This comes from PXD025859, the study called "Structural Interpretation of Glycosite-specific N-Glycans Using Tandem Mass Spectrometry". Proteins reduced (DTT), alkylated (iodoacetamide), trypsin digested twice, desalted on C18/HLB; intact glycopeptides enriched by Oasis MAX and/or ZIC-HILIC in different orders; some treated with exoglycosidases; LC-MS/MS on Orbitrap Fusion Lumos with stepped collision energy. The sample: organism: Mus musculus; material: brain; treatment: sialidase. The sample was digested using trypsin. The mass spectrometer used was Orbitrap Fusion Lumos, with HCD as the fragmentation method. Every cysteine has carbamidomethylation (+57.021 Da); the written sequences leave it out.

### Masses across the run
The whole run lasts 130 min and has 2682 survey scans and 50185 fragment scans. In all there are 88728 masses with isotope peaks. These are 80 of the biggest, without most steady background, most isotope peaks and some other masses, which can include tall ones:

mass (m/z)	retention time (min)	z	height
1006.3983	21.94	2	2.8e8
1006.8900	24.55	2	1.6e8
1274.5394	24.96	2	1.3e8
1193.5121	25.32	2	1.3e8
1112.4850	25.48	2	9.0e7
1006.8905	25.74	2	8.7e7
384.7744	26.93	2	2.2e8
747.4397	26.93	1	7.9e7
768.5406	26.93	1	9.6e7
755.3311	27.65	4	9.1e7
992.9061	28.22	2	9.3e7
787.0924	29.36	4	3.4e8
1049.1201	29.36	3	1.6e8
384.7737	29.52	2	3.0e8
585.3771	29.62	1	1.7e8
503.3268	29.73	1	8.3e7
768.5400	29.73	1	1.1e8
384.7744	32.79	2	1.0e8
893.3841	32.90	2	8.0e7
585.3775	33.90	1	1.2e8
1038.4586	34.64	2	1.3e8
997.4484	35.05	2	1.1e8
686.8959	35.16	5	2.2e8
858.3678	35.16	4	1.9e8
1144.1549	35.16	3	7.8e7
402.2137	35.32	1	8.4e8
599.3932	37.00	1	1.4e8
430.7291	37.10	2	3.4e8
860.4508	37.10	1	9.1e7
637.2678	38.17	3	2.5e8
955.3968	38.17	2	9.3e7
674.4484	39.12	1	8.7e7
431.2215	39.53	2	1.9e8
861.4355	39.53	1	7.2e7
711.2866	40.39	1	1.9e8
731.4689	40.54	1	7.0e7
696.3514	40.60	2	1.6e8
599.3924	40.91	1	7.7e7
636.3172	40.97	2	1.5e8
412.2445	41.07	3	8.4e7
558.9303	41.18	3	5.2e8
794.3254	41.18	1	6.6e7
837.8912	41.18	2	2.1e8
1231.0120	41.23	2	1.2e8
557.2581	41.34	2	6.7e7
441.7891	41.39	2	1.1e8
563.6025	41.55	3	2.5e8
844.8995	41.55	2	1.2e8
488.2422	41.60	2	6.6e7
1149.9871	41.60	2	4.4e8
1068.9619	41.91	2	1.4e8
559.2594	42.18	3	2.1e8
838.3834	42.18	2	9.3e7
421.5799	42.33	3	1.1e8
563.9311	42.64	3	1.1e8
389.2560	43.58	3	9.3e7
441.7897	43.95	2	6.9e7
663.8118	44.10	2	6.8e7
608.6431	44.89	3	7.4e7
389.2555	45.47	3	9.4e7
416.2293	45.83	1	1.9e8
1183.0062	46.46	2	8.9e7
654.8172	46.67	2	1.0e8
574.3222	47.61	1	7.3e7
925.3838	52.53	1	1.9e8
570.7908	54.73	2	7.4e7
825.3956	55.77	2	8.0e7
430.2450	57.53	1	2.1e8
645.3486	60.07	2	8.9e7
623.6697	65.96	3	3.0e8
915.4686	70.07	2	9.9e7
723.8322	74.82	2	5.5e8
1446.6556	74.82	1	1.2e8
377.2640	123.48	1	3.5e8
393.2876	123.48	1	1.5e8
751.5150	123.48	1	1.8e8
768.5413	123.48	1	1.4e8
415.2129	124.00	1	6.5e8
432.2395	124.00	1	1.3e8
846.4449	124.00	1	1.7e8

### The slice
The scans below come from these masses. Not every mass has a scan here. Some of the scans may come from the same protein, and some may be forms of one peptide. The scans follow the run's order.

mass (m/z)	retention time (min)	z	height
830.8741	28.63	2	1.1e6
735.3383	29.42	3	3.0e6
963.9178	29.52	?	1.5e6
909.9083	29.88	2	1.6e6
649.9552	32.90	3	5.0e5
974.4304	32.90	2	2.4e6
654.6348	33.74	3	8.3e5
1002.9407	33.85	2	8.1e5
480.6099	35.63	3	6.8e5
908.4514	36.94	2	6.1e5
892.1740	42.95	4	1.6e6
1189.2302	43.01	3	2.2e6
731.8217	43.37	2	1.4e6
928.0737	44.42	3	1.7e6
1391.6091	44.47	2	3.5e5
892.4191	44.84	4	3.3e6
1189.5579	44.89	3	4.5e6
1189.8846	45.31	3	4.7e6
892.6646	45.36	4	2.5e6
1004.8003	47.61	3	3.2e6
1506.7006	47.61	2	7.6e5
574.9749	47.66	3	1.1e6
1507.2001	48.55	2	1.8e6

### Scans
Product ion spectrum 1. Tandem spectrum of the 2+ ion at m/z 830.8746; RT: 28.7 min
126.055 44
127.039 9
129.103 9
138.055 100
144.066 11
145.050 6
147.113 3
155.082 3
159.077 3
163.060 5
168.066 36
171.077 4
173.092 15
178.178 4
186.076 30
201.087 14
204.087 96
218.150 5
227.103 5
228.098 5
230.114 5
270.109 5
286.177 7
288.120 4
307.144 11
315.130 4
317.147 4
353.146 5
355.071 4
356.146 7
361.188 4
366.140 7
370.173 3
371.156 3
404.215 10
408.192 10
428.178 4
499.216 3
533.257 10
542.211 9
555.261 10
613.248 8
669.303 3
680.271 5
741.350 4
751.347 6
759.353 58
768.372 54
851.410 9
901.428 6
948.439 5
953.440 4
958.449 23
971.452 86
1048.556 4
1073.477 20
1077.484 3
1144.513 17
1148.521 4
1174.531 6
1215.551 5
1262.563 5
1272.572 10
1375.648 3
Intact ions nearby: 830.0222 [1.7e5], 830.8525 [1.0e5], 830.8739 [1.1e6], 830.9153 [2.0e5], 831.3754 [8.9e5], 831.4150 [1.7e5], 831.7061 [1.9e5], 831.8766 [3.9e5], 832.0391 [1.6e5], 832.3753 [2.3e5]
Leading candidate: AESTGAADGAAPEEGEAK - high, 99%
From: Brain acid soluble protein 1 (Basp1, Q91XV3)
Fragment annotation:
129.103	y1-H2O
147.113	y1
173.092	a2
201.087	b2
218.150	y2
230.114	int(TGA)
270.109	b3-H2O
288.120	b3
315.130	int(GAAD)
317.147	int(STGA)
356.146	int(PEE)
371.156	b4-H2O
404.215	y4
428.178	b5-H2O
499.216	b6-H2O
533.257	y5
542.211	int(PEEGE)
613.248	int(PEEGEA)
741.350	y7-H2O
759.353	y7
901.428	y9
958.449	y10
1073.477	y11
1144.513	y12
1215.551	y13
1272.572	y14

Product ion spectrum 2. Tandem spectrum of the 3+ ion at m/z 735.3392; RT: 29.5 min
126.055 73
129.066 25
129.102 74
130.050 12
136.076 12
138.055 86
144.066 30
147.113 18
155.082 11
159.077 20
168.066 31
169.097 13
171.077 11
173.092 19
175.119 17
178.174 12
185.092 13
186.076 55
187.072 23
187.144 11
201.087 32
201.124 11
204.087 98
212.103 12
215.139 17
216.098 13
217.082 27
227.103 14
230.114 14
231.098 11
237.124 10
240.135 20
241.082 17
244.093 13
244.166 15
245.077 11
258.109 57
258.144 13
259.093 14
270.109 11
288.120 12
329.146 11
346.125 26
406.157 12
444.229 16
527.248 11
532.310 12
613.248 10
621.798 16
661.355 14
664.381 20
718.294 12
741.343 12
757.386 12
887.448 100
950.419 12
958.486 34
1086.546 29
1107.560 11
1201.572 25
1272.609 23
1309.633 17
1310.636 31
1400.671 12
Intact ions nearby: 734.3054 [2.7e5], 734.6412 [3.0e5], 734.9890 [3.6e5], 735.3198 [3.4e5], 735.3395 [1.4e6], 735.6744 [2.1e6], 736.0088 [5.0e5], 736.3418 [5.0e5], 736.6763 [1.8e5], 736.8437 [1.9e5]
Leading candidate: AGEASAESTGAADGAAPEEGEAKK - high, 99%
From: Brain acid soluble protein 1 (Basp1, Q91XV3)
Fragment annotation:
129.066	b2
129.102	y1-H2O
147.113	y1
230.114	a3
240.135	int(AAP)
244.093	int(ADG)
258.109	b3
258.144	y5-NH3²⁺
270.109	int(EAS-H2O)
288.120	int(EAS)
329.146	b4
444.229	y8²⁺
532.310	y5
613.248	int(PEEGEA)
661.355	y6
887.448	y8
958.486	y9
1086.546	y11
1201.572	y12
1272.609	y13
1400.671	y15

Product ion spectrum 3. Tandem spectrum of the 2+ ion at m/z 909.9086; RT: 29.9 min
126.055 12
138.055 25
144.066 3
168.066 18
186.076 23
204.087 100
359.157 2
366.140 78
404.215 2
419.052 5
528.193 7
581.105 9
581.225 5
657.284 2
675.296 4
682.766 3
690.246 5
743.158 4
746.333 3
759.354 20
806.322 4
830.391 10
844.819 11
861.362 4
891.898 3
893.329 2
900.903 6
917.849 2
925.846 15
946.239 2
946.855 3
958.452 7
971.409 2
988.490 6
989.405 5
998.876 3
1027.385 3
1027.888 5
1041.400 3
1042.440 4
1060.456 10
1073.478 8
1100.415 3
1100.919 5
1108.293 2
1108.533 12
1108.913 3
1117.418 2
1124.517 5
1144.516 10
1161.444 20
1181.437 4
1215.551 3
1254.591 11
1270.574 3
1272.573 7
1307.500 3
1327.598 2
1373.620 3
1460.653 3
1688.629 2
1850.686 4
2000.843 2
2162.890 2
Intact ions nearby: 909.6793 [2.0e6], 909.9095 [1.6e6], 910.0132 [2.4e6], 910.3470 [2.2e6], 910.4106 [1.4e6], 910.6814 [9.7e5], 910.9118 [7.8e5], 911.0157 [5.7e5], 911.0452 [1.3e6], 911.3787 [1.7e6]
Compared with scan 1, the neutral mass is about 158.07 Da heavier. The peaks in common include that scan's y4, y7, y10, y11, y12, y13 and y14. Moved by the same mass: that scan's b2 to 359.157 (b4 here).
Leading candidate: ASAESTGAADGAAPEEGEAK - high, 99%
From: Brain acid soluble protein 1 (Basp1, Q91XV3)
Fragment annotation:
359.157	b4
404.215	y4
657.284	b8-H2O
675.296	b8
746.333	b9
759.354	y7
830.391	y8
861.362	b10
900.903	precursor-H2O²⁺
958.452	y10
971.409	b12-H2O
1042.440	b13-H2O
1060.456	b13
1073.478	y11
1144.516	y12
1215.551	y13
1272.573	y14
1373.620	y15
1460.653	y16

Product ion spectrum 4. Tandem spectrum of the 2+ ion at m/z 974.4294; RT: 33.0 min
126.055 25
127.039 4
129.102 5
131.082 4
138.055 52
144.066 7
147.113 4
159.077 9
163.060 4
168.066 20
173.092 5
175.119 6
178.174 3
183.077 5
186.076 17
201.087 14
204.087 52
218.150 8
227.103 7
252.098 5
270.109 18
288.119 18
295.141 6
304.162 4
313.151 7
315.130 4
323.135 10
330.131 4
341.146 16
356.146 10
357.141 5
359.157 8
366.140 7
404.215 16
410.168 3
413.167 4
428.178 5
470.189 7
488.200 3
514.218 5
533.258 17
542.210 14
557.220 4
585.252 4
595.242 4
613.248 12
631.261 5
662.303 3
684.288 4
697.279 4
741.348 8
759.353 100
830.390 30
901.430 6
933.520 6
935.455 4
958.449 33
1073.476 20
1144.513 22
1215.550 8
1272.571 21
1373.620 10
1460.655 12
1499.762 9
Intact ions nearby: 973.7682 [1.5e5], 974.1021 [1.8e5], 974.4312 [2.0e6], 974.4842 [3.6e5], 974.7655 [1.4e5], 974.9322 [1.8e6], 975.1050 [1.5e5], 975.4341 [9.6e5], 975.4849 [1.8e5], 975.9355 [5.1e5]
Relative to scan 3, this peptide measures about 129.04 Da heavier. Shared peaks include that scan's y8, y10, y11, y12, y13, y14, y15 and y16. Shifted by that mass: that scan's b4 to 488.200 (b5 here).
Leading candidate: EASAESTGAADGAAPEEGEAK - high, 99%
From: Brain acid soluble protein 1 (Basp1, Q91XV3)
Fragment annotation:
129.102	y1-H2O
131.082	int(AS-CO)
147.113	y1
159.077	int(AS)
173.092	a2
183.077	b2-H2O
201.087	b2
218.150	y2
227.103	int(PE)
270.109	b3-H2O
288.119	b3
315.130	int(GAAD)
341.146	b4-H2O
356.146	int(PEE)
359.157	b4
404.215	y4
413.167	int(PEEG)
470.189	b5-H2O
488.200	b5
533.258	y5
542.210	int(PEEGE)
557.220	b6-H2O
613.248	int(PEEGEA)
662.303	y6
741.348	y7-H2O
759.353	y7
830.390	y8
901.430	y9
958.449	y10
1073.476	y11
1144.513	y12
1215.550	y13
1272.571	y14
1373.620	y15
1460.655	y16

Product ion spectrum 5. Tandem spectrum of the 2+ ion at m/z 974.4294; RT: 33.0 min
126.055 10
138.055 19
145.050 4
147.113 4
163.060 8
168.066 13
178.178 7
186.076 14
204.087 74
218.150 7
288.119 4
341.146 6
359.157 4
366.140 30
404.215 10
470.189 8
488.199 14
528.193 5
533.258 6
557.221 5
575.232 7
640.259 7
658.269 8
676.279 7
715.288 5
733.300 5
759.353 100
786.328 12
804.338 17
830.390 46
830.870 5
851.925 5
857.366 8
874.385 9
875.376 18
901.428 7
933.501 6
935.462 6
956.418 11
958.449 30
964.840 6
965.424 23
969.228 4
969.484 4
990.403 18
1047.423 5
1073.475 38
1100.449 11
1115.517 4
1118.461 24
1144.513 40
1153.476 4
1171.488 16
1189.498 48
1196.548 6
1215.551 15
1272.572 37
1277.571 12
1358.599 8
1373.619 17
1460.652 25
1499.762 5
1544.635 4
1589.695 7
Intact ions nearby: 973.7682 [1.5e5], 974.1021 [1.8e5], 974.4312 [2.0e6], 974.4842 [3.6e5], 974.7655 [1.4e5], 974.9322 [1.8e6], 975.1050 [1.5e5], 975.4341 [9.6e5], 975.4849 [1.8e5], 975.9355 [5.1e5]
The same precursor as scan 4 and at about the same time. Recurring here: scan 4's y9, y10, y11, y12, y13, y14, y15 and y16.
Leading candidate: EASAESTGAADGAAPEEGEAK - high, 99%
From: Brain acid soluble protein 1 (Basp1, Q91XV3)
Fragment annotation:
147.113	y1
218.150	y2
288.119	b3
341.146	b4-H2O
359.157	b4
404.215	y4
470.189	b5-H2O
488.199	b5
533.258	y5
557.221	b6-H2O
575.232	b6
658.269	b7-H2O
676.279	b7
715.288	b8-H2O
733.300	b8
759.353	y7
786.328	b9-H2O
804.338	b9
830.390	y8
830.870	y18²⁺
857.366	b10-H2O
874.385	y19²⁺
875.376	b10
901.428	y9
958.449	y10
965.424	precursor-H2O²⁺
990.403	b11
1047.423	b12
1073.475	y11
1100.449	b13-H2O
1118.461	b13
1144.513	y12
1171.488	b14-H2O
1189.498	b14
1215.551	y13
1272.572	y14
1373.619	y15
1460.652	y16
1544.635	b17
1589.695	y17

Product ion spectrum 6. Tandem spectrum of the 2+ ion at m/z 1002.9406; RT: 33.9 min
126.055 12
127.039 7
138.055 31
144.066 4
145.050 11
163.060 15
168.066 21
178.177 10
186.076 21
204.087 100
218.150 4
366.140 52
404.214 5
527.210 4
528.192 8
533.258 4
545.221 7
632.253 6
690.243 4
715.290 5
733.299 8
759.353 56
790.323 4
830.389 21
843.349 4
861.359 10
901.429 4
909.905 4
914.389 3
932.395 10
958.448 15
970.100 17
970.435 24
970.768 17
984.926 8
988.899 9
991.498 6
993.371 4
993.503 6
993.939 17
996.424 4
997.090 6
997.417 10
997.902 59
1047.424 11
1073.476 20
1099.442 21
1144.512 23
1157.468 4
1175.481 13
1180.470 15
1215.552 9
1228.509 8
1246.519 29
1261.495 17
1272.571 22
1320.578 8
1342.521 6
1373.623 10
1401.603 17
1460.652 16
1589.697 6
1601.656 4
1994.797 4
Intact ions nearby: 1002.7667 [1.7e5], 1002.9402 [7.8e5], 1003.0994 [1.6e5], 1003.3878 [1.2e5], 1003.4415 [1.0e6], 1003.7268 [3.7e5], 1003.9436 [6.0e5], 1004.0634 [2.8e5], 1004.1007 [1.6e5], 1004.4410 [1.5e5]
Relative to scan 4, the neutral mass is about 57.02 Da heavier. The peaks in common include scan 4's y9, y10, y11, y12, y13, y14, y15 and y16. Moved by the same mass: scan 4's b5 to 545.221 (b6 here).
Leading candidate: GEASAESTGAADGAAPEEGEAK - high, 99%
From: Brain acid soluble protein 1 (Basp1, Q91XV3)
Fragment annotation:
218.150	y2
404.214	y4
527.210	b6-H2O
533.258	y5
545.221	b6
632.253	b7
715.290	b8-H2O
733.299	b8
759.353	y7
790.323	b9
830.389	y8
843.349	b10-H2O
861.359	b10
901.429	y9
909.905	y20²⁺
914.389	b11-H2O
932.395	b11
958.448	y10
993.939	precursor-H2O²⁺
1047.424	b12
1073.476	y11
1144.512	y12
1157.468	b14-H2O
1175.481	b14
1215.552	y13
1228.509	b15-H2O
1246.519	b15
1272.571	y14
1373.623	y15
1460.652	y16
1589.697	y17
1601.656	b18

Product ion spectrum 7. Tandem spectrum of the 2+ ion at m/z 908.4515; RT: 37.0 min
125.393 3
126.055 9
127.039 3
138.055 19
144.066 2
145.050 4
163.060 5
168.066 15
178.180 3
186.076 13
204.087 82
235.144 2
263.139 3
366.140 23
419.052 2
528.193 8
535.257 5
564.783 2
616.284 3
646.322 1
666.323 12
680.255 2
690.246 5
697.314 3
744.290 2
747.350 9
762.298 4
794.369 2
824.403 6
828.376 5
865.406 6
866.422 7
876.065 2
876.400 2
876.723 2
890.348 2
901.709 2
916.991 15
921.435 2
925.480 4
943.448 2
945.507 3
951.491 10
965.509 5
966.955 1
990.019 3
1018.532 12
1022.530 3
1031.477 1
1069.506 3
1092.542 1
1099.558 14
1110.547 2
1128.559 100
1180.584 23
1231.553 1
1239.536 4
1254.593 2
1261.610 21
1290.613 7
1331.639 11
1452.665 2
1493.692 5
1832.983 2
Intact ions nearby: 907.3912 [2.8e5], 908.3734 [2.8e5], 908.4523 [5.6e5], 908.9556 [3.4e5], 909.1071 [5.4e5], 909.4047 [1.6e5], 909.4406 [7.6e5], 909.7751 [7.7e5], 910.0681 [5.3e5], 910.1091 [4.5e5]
Leading candidate: PAPEQEAAAPGPAAGGEAPK - very low, 30%
From: Brain acid soluble protein 1 (Basp1, Q91XV3), if the peptide is right
Fragment annotation:
794.369	b8
824.403	y18²⁺
865.406	b9
951.491	y11
1022.530	y12

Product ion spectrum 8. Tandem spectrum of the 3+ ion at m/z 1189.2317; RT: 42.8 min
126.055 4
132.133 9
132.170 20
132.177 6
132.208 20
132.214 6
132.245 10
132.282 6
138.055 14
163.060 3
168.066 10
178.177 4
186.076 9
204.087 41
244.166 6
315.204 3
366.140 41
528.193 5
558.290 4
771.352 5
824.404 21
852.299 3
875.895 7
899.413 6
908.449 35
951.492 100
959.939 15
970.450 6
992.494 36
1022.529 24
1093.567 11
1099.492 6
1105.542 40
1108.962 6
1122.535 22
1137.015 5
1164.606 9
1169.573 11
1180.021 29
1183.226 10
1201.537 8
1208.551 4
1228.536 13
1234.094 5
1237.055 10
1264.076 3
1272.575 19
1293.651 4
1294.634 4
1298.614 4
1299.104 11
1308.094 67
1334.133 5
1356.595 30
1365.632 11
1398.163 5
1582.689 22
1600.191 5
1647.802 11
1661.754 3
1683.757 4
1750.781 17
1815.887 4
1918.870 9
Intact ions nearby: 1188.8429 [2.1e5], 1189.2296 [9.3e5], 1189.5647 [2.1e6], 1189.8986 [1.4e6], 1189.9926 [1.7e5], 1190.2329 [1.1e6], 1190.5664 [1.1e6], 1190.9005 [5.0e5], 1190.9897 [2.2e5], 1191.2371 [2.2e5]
Leading candidate: AEPEKSEGAAEEQPEPAPAPEQEAAAPGPAAGGEAPK - fairly high, 90%
From: Brain acid soluble protein 1 (Basp1, Q91XV3)
Fragment annotation:
244.166	y2
315.204	y3
558.290	y6
771.352	b7
824.404	y18²⁺
875.895	b17²⁺
899.413	b9
908.449	y20²⁺
951.492	y11
959.939	b19²⁺
970.450	b10
992.494	y22²⁺
1022.529	y12
1093.567	y13
1099.492	b11
1105.542	y24²⁺
1122.535	y35³⁺
1137.015	b22²⁺
1164.606	y14
1169.573	y25²⁺
1183.226	precursor-H2O³⁺
1201.537	b23²⁺
1228.536	b12
1234.094	y26²⁺
1237.055	b24²⁺
1272.575	b25²⁺
1293.651	y15
1298.614	y27²⁺
1299.104	y27²⁺ M+1
1308.094	b26²⁺
1334.133	y28²⁺
1356.595	b13
1398.163	y30²⁺
1582.689	b15
1647.802	y18
1661.754	b35²⁺
1750.781	b17
1815.887	y20
1918.870	b19

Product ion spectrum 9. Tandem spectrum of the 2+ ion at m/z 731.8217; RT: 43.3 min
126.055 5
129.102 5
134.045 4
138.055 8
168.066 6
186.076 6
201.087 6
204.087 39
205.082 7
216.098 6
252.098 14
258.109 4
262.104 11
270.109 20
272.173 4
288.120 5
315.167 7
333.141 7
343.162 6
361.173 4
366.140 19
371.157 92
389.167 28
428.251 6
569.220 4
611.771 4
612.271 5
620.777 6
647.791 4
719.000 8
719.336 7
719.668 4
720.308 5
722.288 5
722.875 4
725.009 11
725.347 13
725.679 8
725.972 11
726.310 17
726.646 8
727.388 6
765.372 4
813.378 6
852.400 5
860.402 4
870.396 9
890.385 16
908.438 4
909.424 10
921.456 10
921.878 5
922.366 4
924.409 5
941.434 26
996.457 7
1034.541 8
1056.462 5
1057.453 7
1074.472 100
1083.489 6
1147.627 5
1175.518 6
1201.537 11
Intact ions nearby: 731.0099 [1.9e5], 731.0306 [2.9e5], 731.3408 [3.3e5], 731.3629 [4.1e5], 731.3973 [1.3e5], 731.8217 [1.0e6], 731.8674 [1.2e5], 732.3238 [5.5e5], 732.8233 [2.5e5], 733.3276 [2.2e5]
Leading candidate: [Acetyl]-ASSTPSPATSSNAGAD - high, 99%
From: Glutamate decarboxylase 1 (Gad1, P48318)
Fragment annotation:
134.045	y1
201.087	b2
205.082	y2
262.104	y3
270.109	b3-H2O
288.120	b3
333.141	y4
361.173	a4
371.157	b4-H2O
389.167	b4
890.385	y10
1056.462	y12-H2O
1057.453	y12-NH3
1074.472	y12
1175.518	y13
1201.537	b13

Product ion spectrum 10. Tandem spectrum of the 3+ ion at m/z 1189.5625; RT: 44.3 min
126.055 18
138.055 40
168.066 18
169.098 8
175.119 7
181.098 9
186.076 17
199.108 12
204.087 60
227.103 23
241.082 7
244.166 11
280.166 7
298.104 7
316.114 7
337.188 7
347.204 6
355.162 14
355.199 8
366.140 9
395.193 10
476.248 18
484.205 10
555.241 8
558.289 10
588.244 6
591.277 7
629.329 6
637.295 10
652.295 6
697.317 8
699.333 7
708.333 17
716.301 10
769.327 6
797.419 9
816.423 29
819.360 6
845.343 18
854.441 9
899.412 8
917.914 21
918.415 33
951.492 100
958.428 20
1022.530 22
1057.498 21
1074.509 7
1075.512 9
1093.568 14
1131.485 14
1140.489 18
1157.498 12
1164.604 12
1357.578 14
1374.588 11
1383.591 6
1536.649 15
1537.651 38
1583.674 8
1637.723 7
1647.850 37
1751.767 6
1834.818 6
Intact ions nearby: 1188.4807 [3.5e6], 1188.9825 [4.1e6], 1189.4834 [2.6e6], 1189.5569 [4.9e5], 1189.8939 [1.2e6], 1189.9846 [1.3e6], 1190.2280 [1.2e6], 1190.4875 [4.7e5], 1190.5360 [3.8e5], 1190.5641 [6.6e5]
Compared with scan 8, the neutral mass is about 0.99 Da heavier. Recurring here: scan 8's b9, y2, y6, y11, y12, y13 and y14. Moved by the same mass: scan 8's b13 to 1357.578, b15 to 1583.674, b17 to 1751.767.
Leading candidate: AEPEKSEGAAEEQ[Deamidated]PEPAPAPEQEAAAPGPAAGGEAPK - fairly high, 85%
From: Brain acid soluble protein 1 (Basp1, Q91XV3)
Fragment annotation:
244.166	y2
337.188	int(PAPA)
355.162	int(PEQ)
355.199	int(PEK)
395.193	int(PEPA)
476.248	y11²⁺
484.205	int(PEQE)
555.241	int(PEQEA)
558.289	y6
629.329	y7
652.295	int(PAPEQE)
797.419	y9
854.441	y10
899.412	b9
951.492	y11
1022.530	y12
1093.568	y13
1164.604	y14
1357.578	b13
1583.674	b15
1751.767	b17

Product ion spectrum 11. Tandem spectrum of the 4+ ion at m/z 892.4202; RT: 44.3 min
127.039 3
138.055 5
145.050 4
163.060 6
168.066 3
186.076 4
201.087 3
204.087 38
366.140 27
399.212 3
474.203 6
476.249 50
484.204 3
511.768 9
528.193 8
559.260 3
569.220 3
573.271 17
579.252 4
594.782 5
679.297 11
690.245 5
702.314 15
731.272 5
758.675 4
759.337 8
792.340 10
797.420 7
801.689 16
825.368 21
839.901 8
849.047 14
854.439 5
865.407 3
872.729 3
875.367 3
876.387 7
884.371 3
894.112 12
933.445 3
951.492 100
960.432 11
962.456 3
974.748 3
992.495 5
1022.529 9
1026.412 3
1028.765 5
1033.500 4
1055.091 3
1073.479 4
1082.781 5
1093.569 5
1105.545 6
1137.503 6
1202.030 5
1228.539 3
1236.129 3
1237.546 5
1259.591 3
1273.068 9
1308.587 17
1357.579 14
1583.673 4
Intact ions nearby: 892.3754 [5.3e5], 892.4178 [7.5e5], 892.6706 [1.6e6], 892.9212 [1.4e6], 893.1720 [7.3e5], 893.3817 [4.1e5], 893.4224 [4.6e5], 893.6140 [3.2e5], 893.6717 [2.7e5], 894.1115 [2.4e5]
Same neutral mass as scan 10, in a different charge state and at about the same time. The peaks in common include that scan's b13, b15, y9, y10, y11, y11²⁺, y12 and y13.
Leading candidate: AEPEKSEGAAEEQ[Deamidated]PEPAPAPEQEAAAPGPAAGGEAPK - fairly high, 90%
From: Brain acid soluble protein 1 (Basp1, Q91XV3)
Fragment annotation:
201.087	b2
399.212	y9²⁺
476.249	y11²⁺
484.204	int(PEQE)
511.768	y12²⁺
679.297	b13²⁺
792.340	b15²⁺
797.420	y9
854.439	y10
876.387	b17²⁺
951.492	y11
960.432	b19²⁺
992.495	y22²⁺
1022.529	y12
1073.479	b21²⁺
1093.569	y13
1105.545	y24²⁺
1137.503	b22²⁺
1202.030	b23²⁺
1228.539	b12
1237.546	b24²⁺
1273.068	b25²⁺
1308.587	b26²⁺
1357.579	b13
1583.673	b15

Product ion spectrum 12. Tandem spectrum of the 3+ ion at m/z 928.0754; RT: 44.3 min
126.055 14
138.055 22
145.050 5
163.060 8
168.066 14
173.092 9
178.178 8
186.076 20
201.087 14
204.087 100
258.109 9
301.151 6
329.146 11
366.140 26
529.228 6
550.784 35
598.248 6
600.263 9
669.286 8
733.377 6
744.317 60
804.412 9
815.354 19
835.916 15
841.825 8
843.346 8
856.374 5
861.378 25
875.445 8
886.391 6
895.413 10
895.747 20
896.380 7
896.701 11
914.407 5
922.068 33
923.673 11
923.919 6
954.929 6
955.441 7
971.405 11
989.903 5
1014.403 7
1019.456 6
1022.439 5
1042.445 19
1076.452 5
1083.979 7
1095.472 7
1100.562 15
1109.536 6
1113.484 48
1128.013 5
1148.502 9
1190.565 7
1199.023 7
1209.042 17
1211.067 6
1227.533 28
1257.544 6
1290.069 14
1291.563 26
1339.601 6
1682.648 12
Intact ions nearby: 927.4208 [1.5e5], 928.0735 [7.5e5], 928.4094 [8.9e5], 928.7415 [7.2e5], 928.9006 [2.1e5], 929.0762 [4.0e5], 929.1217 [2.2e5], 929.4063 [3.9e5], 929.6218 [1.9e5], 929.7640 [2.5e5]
Leading candidate: AEGAGTEEEGT[Phospho]PKESEPQAAADATEVK - fairly high, 95%
From: Brain acid soluble protein 1 (Basp1, Q91XV3)
Fragment annotation:
173.092	a2
201.087	b2
258.109	b3
301.151	a4
329.146	b4
550.784	y11²⁺
598.248	b7-H2O
733.377	y7
804.412	y8
835.916	y16²⁺
841.825	b16²⁺
861.378	y25³⁺
875.445	y9
895.413	precursor-H3PO4³⁺
895.747	precursor-H3PO4³⁺ M+1
922.068	precursor-H2O³⁺
954.929	y18²⁺
989.903	b19²⁺
1014.403	b11-H3PO4
1019.456	y19²⁺
1083.979	y20²⁺
1100.562	y11
1148.502	y21²⁺
1199.023	y22²⁺
1227.533	y23²⁺
1291.563	y25²⁺
1682.648	b16

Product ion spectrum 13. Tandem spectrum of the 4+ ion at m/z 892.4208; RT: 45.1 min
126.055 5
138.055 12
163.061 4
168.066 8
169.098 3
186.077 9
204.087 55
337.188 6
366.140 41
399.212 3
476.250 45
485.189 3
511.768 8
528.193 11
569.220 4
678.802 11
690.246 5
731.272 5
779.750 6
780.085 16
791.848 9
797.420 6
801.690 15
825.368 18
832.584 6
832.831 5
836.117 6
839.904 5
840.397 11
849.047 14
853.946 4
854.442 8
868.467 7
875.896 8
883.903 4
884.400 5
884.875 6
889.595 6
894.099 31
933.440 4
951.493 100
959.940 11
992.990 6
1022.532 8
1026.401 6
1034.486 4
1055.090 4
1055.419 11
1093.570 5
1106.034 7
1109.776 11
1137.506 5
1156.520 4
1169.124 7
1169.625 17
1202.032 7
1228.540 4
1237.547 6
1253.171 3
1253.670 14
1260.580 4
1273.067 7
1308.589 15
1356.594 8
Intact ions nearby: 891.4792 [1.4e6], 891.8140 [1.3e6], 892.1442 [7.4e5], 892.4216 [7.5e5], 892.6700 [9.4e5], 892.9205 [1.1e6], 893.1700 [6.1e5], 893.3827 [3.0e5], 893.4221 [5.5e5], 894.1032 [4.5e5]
The same precursor as scan 11. A modification may sit on another residue here, which would move the fragments between the two sites. Shared peaks include scan 11's y9, y9²⁺, y10, y11, y11²⁺, y12, y12²⁺ and y13.
Leading candidate: AEPEKSEGAAEEQPEPAPAPEQ[Deamidated]EAAAPGPAAGGEAPK - fairly high, 85%
From: Brain acid soluble protein 1 (Basp1, Q91XV3)
Fragment annotation:
169.098	int(PA)
337.188	int(PAPA)
399.212	y9²⁺
476.250	y11²⁺
485.189	int(PEQ[Deamidated]E)
511.768	y12²⁺
678.802	b13²⁺
791.848	b15²⁺
797.420	y9
854.442	y10
875.896	b17²⁺
951.493	y11
959.940	b19²⁺
992.990	y22²⁺
1022.532	y12
1093.570	y13
1106.034	y24²⁺
1137.506	b22²⁺
1202.032	b23²⁺
1228.540	b12
1237.547	b24²⁺
1273.067	b25²⁺
1308.589	b26²⁺
1356.594	b13

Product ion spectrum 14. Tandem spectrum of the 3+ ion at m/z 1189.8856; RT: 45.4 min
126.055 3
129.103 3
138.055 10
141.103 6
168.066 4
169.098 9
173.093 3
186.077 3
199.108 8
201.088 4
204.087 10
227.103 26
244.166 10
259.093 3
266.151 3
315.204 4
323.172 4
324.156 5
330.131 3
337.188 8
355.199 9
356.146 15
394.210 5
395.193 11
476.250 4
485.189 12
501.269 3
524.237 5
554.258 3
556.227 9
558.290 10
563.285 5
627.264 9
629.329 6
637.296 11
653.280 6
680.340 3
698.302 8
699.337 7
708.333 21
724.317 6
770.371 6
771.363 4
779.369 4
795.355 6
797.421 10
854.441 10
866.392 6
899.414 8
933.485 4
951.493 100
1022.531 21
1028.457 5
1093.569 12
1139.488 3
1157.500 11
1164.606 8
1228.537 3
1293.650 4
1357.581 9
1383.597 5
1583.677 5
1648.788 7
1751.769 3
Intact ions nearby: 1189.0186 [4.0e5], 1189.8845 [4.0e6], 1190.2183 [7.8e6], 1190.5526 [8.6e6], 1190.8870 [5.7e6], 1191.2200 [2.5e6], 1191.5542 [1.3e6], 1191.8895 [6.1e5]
Compared with scan 10, this peptide measures about 0.97 Da heavier. Shared peaks include scan 10's y7, y9, y10, y11, y11²⁺, y12, y13 and y14.
Leading candidate: AEPEKSEGAAEEQ[Deamidated]PEPAPAPEQ[Deamidated]EAAAPGPAAGGEAPK - fairly high, 95%
From: Brain acid soluble protein 1 (Basp1, Q91XV3)
Fragment annotation:
129.103	y1-H2O
141.103	int(PA-CO)
169.098	int(PA)
173.093	a2
199.108	int(EP-CO)
201.088	b2
227.103	int(EP)
244.166	y2
259.093	int(EE)
266.151	int(PAP)
315.204	y3
323.172	int(APGP)
324.156	int(PEP)
330.131	int(AEE)
337.188	int(PAPA)
355.199	int(PEK)
356.146	int(EPE)
394.210	int(PGPAA)
395.193	int(PEPA)
476.250	y11²⁺
485.189	int(EEQ[Deamidated]P)
501.269	y5
524.237	int(PAPEQ[Deamidated])
556.227	int(PEQ[Deamidated]EA)
558.290	y6
563.285	int(PEPAPA)
627.264	int(PEQ[Deamidated]EAA)
629.329	y7
653.280	int(PAPEQ[Deamidated]E)
771.363	b7
797.421	y9
854.441	y10
899.414	b9
933.485	y11-H2O
951.493	y11
1022.531	y12
1093.569	y13
1164.606	y14
1228.537	b12
1293.650	y15
1357.581	b13
1583.677	b15
1648.788	y18
1751.769	b17

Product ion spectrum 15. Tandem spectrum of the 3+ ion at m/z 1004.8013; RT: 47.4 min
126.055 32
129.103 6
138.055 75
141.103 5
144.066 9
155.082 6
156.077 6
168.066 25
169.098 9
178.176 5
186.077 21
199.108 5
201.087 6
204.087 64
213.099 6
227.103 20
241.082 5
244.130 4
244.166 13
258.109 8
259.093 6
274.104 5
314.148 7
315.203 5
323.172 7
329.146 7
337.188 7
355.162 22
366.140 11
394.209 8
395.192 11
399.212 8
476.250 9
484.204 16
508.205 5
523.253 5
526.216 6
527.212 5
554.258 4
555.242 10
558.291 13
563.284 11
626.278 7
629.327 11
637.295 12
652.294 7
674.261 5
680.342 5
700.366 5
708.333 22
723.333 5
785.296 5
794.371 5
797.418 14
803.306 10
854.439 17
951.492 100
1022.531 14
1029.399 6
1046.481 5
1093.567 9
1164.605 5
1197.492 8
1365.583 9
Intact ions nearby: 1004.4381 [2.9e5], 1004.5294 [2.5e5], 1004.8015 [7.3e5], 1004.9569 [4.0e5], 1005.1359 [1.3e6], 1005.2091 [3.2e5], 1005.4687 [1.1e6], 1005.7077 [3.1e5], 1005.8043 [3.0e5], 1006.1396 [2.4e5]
Relative to scan 11, this peptide measures about 554.27 Da lighter. Shared peaks include scan 11's y9, y9²⁺, y10, y11, y11²⁺, y12 and y13. Shifted by that mass: that scan's b12 to 674.261 (b7 here), b13 to 803.306 (b8 here), b15 to 1029.399 (b10 here).
Leading candidate: SEGAAEEQ[Deamidated]PEPAPAPEQEAAAPGPAAGGEAPK - high, 99%
From: Brain acid soluble protein 1 (Basp1, Q91XV3)
Fragment annotation:
129.103	y1-H2O
244.166	y2
258.109	int(EGA)
274.104	b3
315.203	y3
323.172	int(APGP)
329.146	int(QEA)
337.188	int(PAPA)
355.162	int(PEQ)
394.209	int(PGPAA)
395.192	int(PEPA)
399.212	y9²⁺
476.250	y11²⁺
484.204	int(PEQE)
523.253	int(PAPEQ)
527.212	b6-H2O
555.242	int(PEQEA)
558.291	y6
563.284	int(PEPAPA)
626.278	int(PEQEAA)
629.327	y7
652.294	int(PAPEQE)
674.261	b7
700.366	y8
785.296	b8-H2O
797.418	y9
803.306	b8
854.439	y10
951.492	y11
1022.531	y12
1029.399	b10
1093.567	y13
1164.605	y14
1197.492	b12
1365.583	b14

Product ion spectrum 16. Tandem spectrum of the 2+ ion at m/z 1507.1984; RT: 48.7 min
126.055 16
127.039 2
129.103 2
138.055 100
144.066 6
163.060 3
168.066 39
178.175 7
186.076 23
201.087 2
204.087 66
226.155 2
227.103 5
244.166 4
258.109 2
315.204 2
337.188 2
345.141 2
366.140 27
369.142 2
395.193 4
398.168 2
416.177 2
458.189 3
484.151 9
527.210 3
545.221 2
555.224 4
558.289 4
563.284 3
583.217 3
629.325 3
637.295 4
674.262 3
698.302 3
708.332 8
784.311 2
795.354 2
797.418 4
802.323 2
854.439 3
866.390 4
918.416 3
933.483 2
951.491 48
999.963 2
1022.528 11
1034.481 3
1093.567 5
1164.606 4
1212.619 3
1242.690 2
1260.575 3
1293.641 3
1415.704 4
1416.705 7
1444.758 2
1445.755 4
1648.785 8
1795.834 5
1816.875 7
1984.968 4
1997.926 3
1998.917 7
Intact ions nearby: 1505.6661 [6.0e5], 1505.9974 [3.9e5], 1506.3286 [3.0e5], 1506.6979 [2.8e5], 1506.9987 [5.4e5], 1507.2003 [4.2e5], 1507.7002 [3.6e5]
Leading candidate: SEGAAEEQPEPAPAPEQ[Deamidated]EAAAPGPAAGGEAPK as its M+1 isotope - fairly high, 90%
From: Brain acid soluble protein 1 (Basp1, Q91XV3)
Fragment annotation:
129.103	y1-H2O
226.155	y2-H2O
244.166	y2
258.109	int(EGA)
315.204	y3
337.188	int(PAPA)
345.141	b4
395.193	int(PEPA)
398.168	b5-H2O
416.177	b5
458.189	int(AEEQ)
527.210	b6-H2O
545.221	b6
558.289	y6
563.284	int(PEPAPA)
629.325	y7
674.262	b7
784.311	b8-H2O
797.418	y9
802.323	b8
854.439	y10
933.483	y11-H2O
951.491	y11
1022.528	y12
1093.567	y13
1164.606	y14
1293.641	y15
1648.785	y18
1816.875	y20
1984.968	y22

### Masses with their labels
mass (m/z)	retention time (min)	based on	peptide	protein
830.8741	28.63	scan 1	AESTGAADGAAPEEGEAK	Basp1
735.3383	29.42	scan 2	AGEASAESTGAADGAAPEEGEAKK	Basp1
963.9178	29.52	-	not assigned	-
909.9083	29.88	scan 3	ASAESTGAADGAAPEEGEAK	Basp1
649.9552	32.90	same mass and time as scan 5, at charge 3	EASAESTGAADGAAPEEGEAK	Basp1
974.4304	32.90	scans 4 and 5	EASAESTGAADGAAPEEGEAK	Basp1
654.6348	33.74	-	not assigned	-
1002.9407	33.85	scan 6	GEASAESTGAADGAAPEEGEAK	Basp1
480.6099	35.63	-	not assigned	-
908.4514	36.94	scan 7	PAPEQEAAAPGPAAGGEAPK (only a guess)	Basp1, if the peptide is right
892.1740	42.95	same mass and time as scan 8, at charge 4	AEPEKSEGAAEEQPEPAPAPEQEAAAPGPAAGGEAPK	Basp1
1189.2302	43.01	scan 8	AEPEKSEGAAEEQPEPAPAPEQEAAAPGPAAGGEAPK	Basp1
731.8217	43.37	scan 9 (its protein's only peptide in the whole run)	[Acetyl]-ASSTPSPATSSNAGAD	Gad1 (rests on one peptide)
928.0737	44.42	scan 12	AEGAGTEEEGT[Phospho]PKESEPQAAADATEVK	Basp1
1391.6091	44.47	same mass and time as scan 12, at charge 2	AEGAGTEEEGT[Phospho]PKESEPQAAADATEVK	Basp1
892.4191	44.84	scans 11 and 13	AEPEKSEGAAEEQ[Deamidated]PEPAPAPEQEAAAPGPAAGGEAPK	Basp1
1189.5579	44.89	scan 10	AEPEKSEGAAEEQ[Deamidated]PEPAPAPEQEAAAPGPAAGGEAPK	Basp1
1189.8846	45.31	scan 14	AEPEKSEGAAEEQ[Deamidated]PEPAPAPEQ[Deamidated]EAAAPGPAAGGEAPK	Basp1
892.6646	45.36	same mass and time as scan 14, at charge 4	AEPEKSEGAAEEQ[Deamidated]PEPAPAPEQ[Deamidated]EAAAPGPAAGGEAPK	Basp1
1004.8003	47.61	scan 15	SEGAAEEQ[Deamidated]PEPAPAPEQEAAAPGPAAGGEAPK	Basp1
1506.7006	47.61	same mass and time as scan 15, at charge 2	SEGAAEEQ[Deamidated]PEPAPAPEQEAAAPGPAAGGEAPK	Basp1
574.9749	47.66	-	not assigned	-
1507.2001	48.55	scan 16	SEGAAEEQPEPAPAPEQ[Deamidated]EAAAPGPAAGGEAPK as its M+1 isotope	Basp1

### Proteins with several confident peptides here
- Scans 1, 2, 3, 4, 5, 6, 8, 10, 11, 12, 13, 14, 15 and 16: 8 peptides of Brain acid soluble protein 1 (Basp1, Q91XV3). These scans cover residues 26-52 and 87-147 of its 226 residues. Scan 7 may belong here too.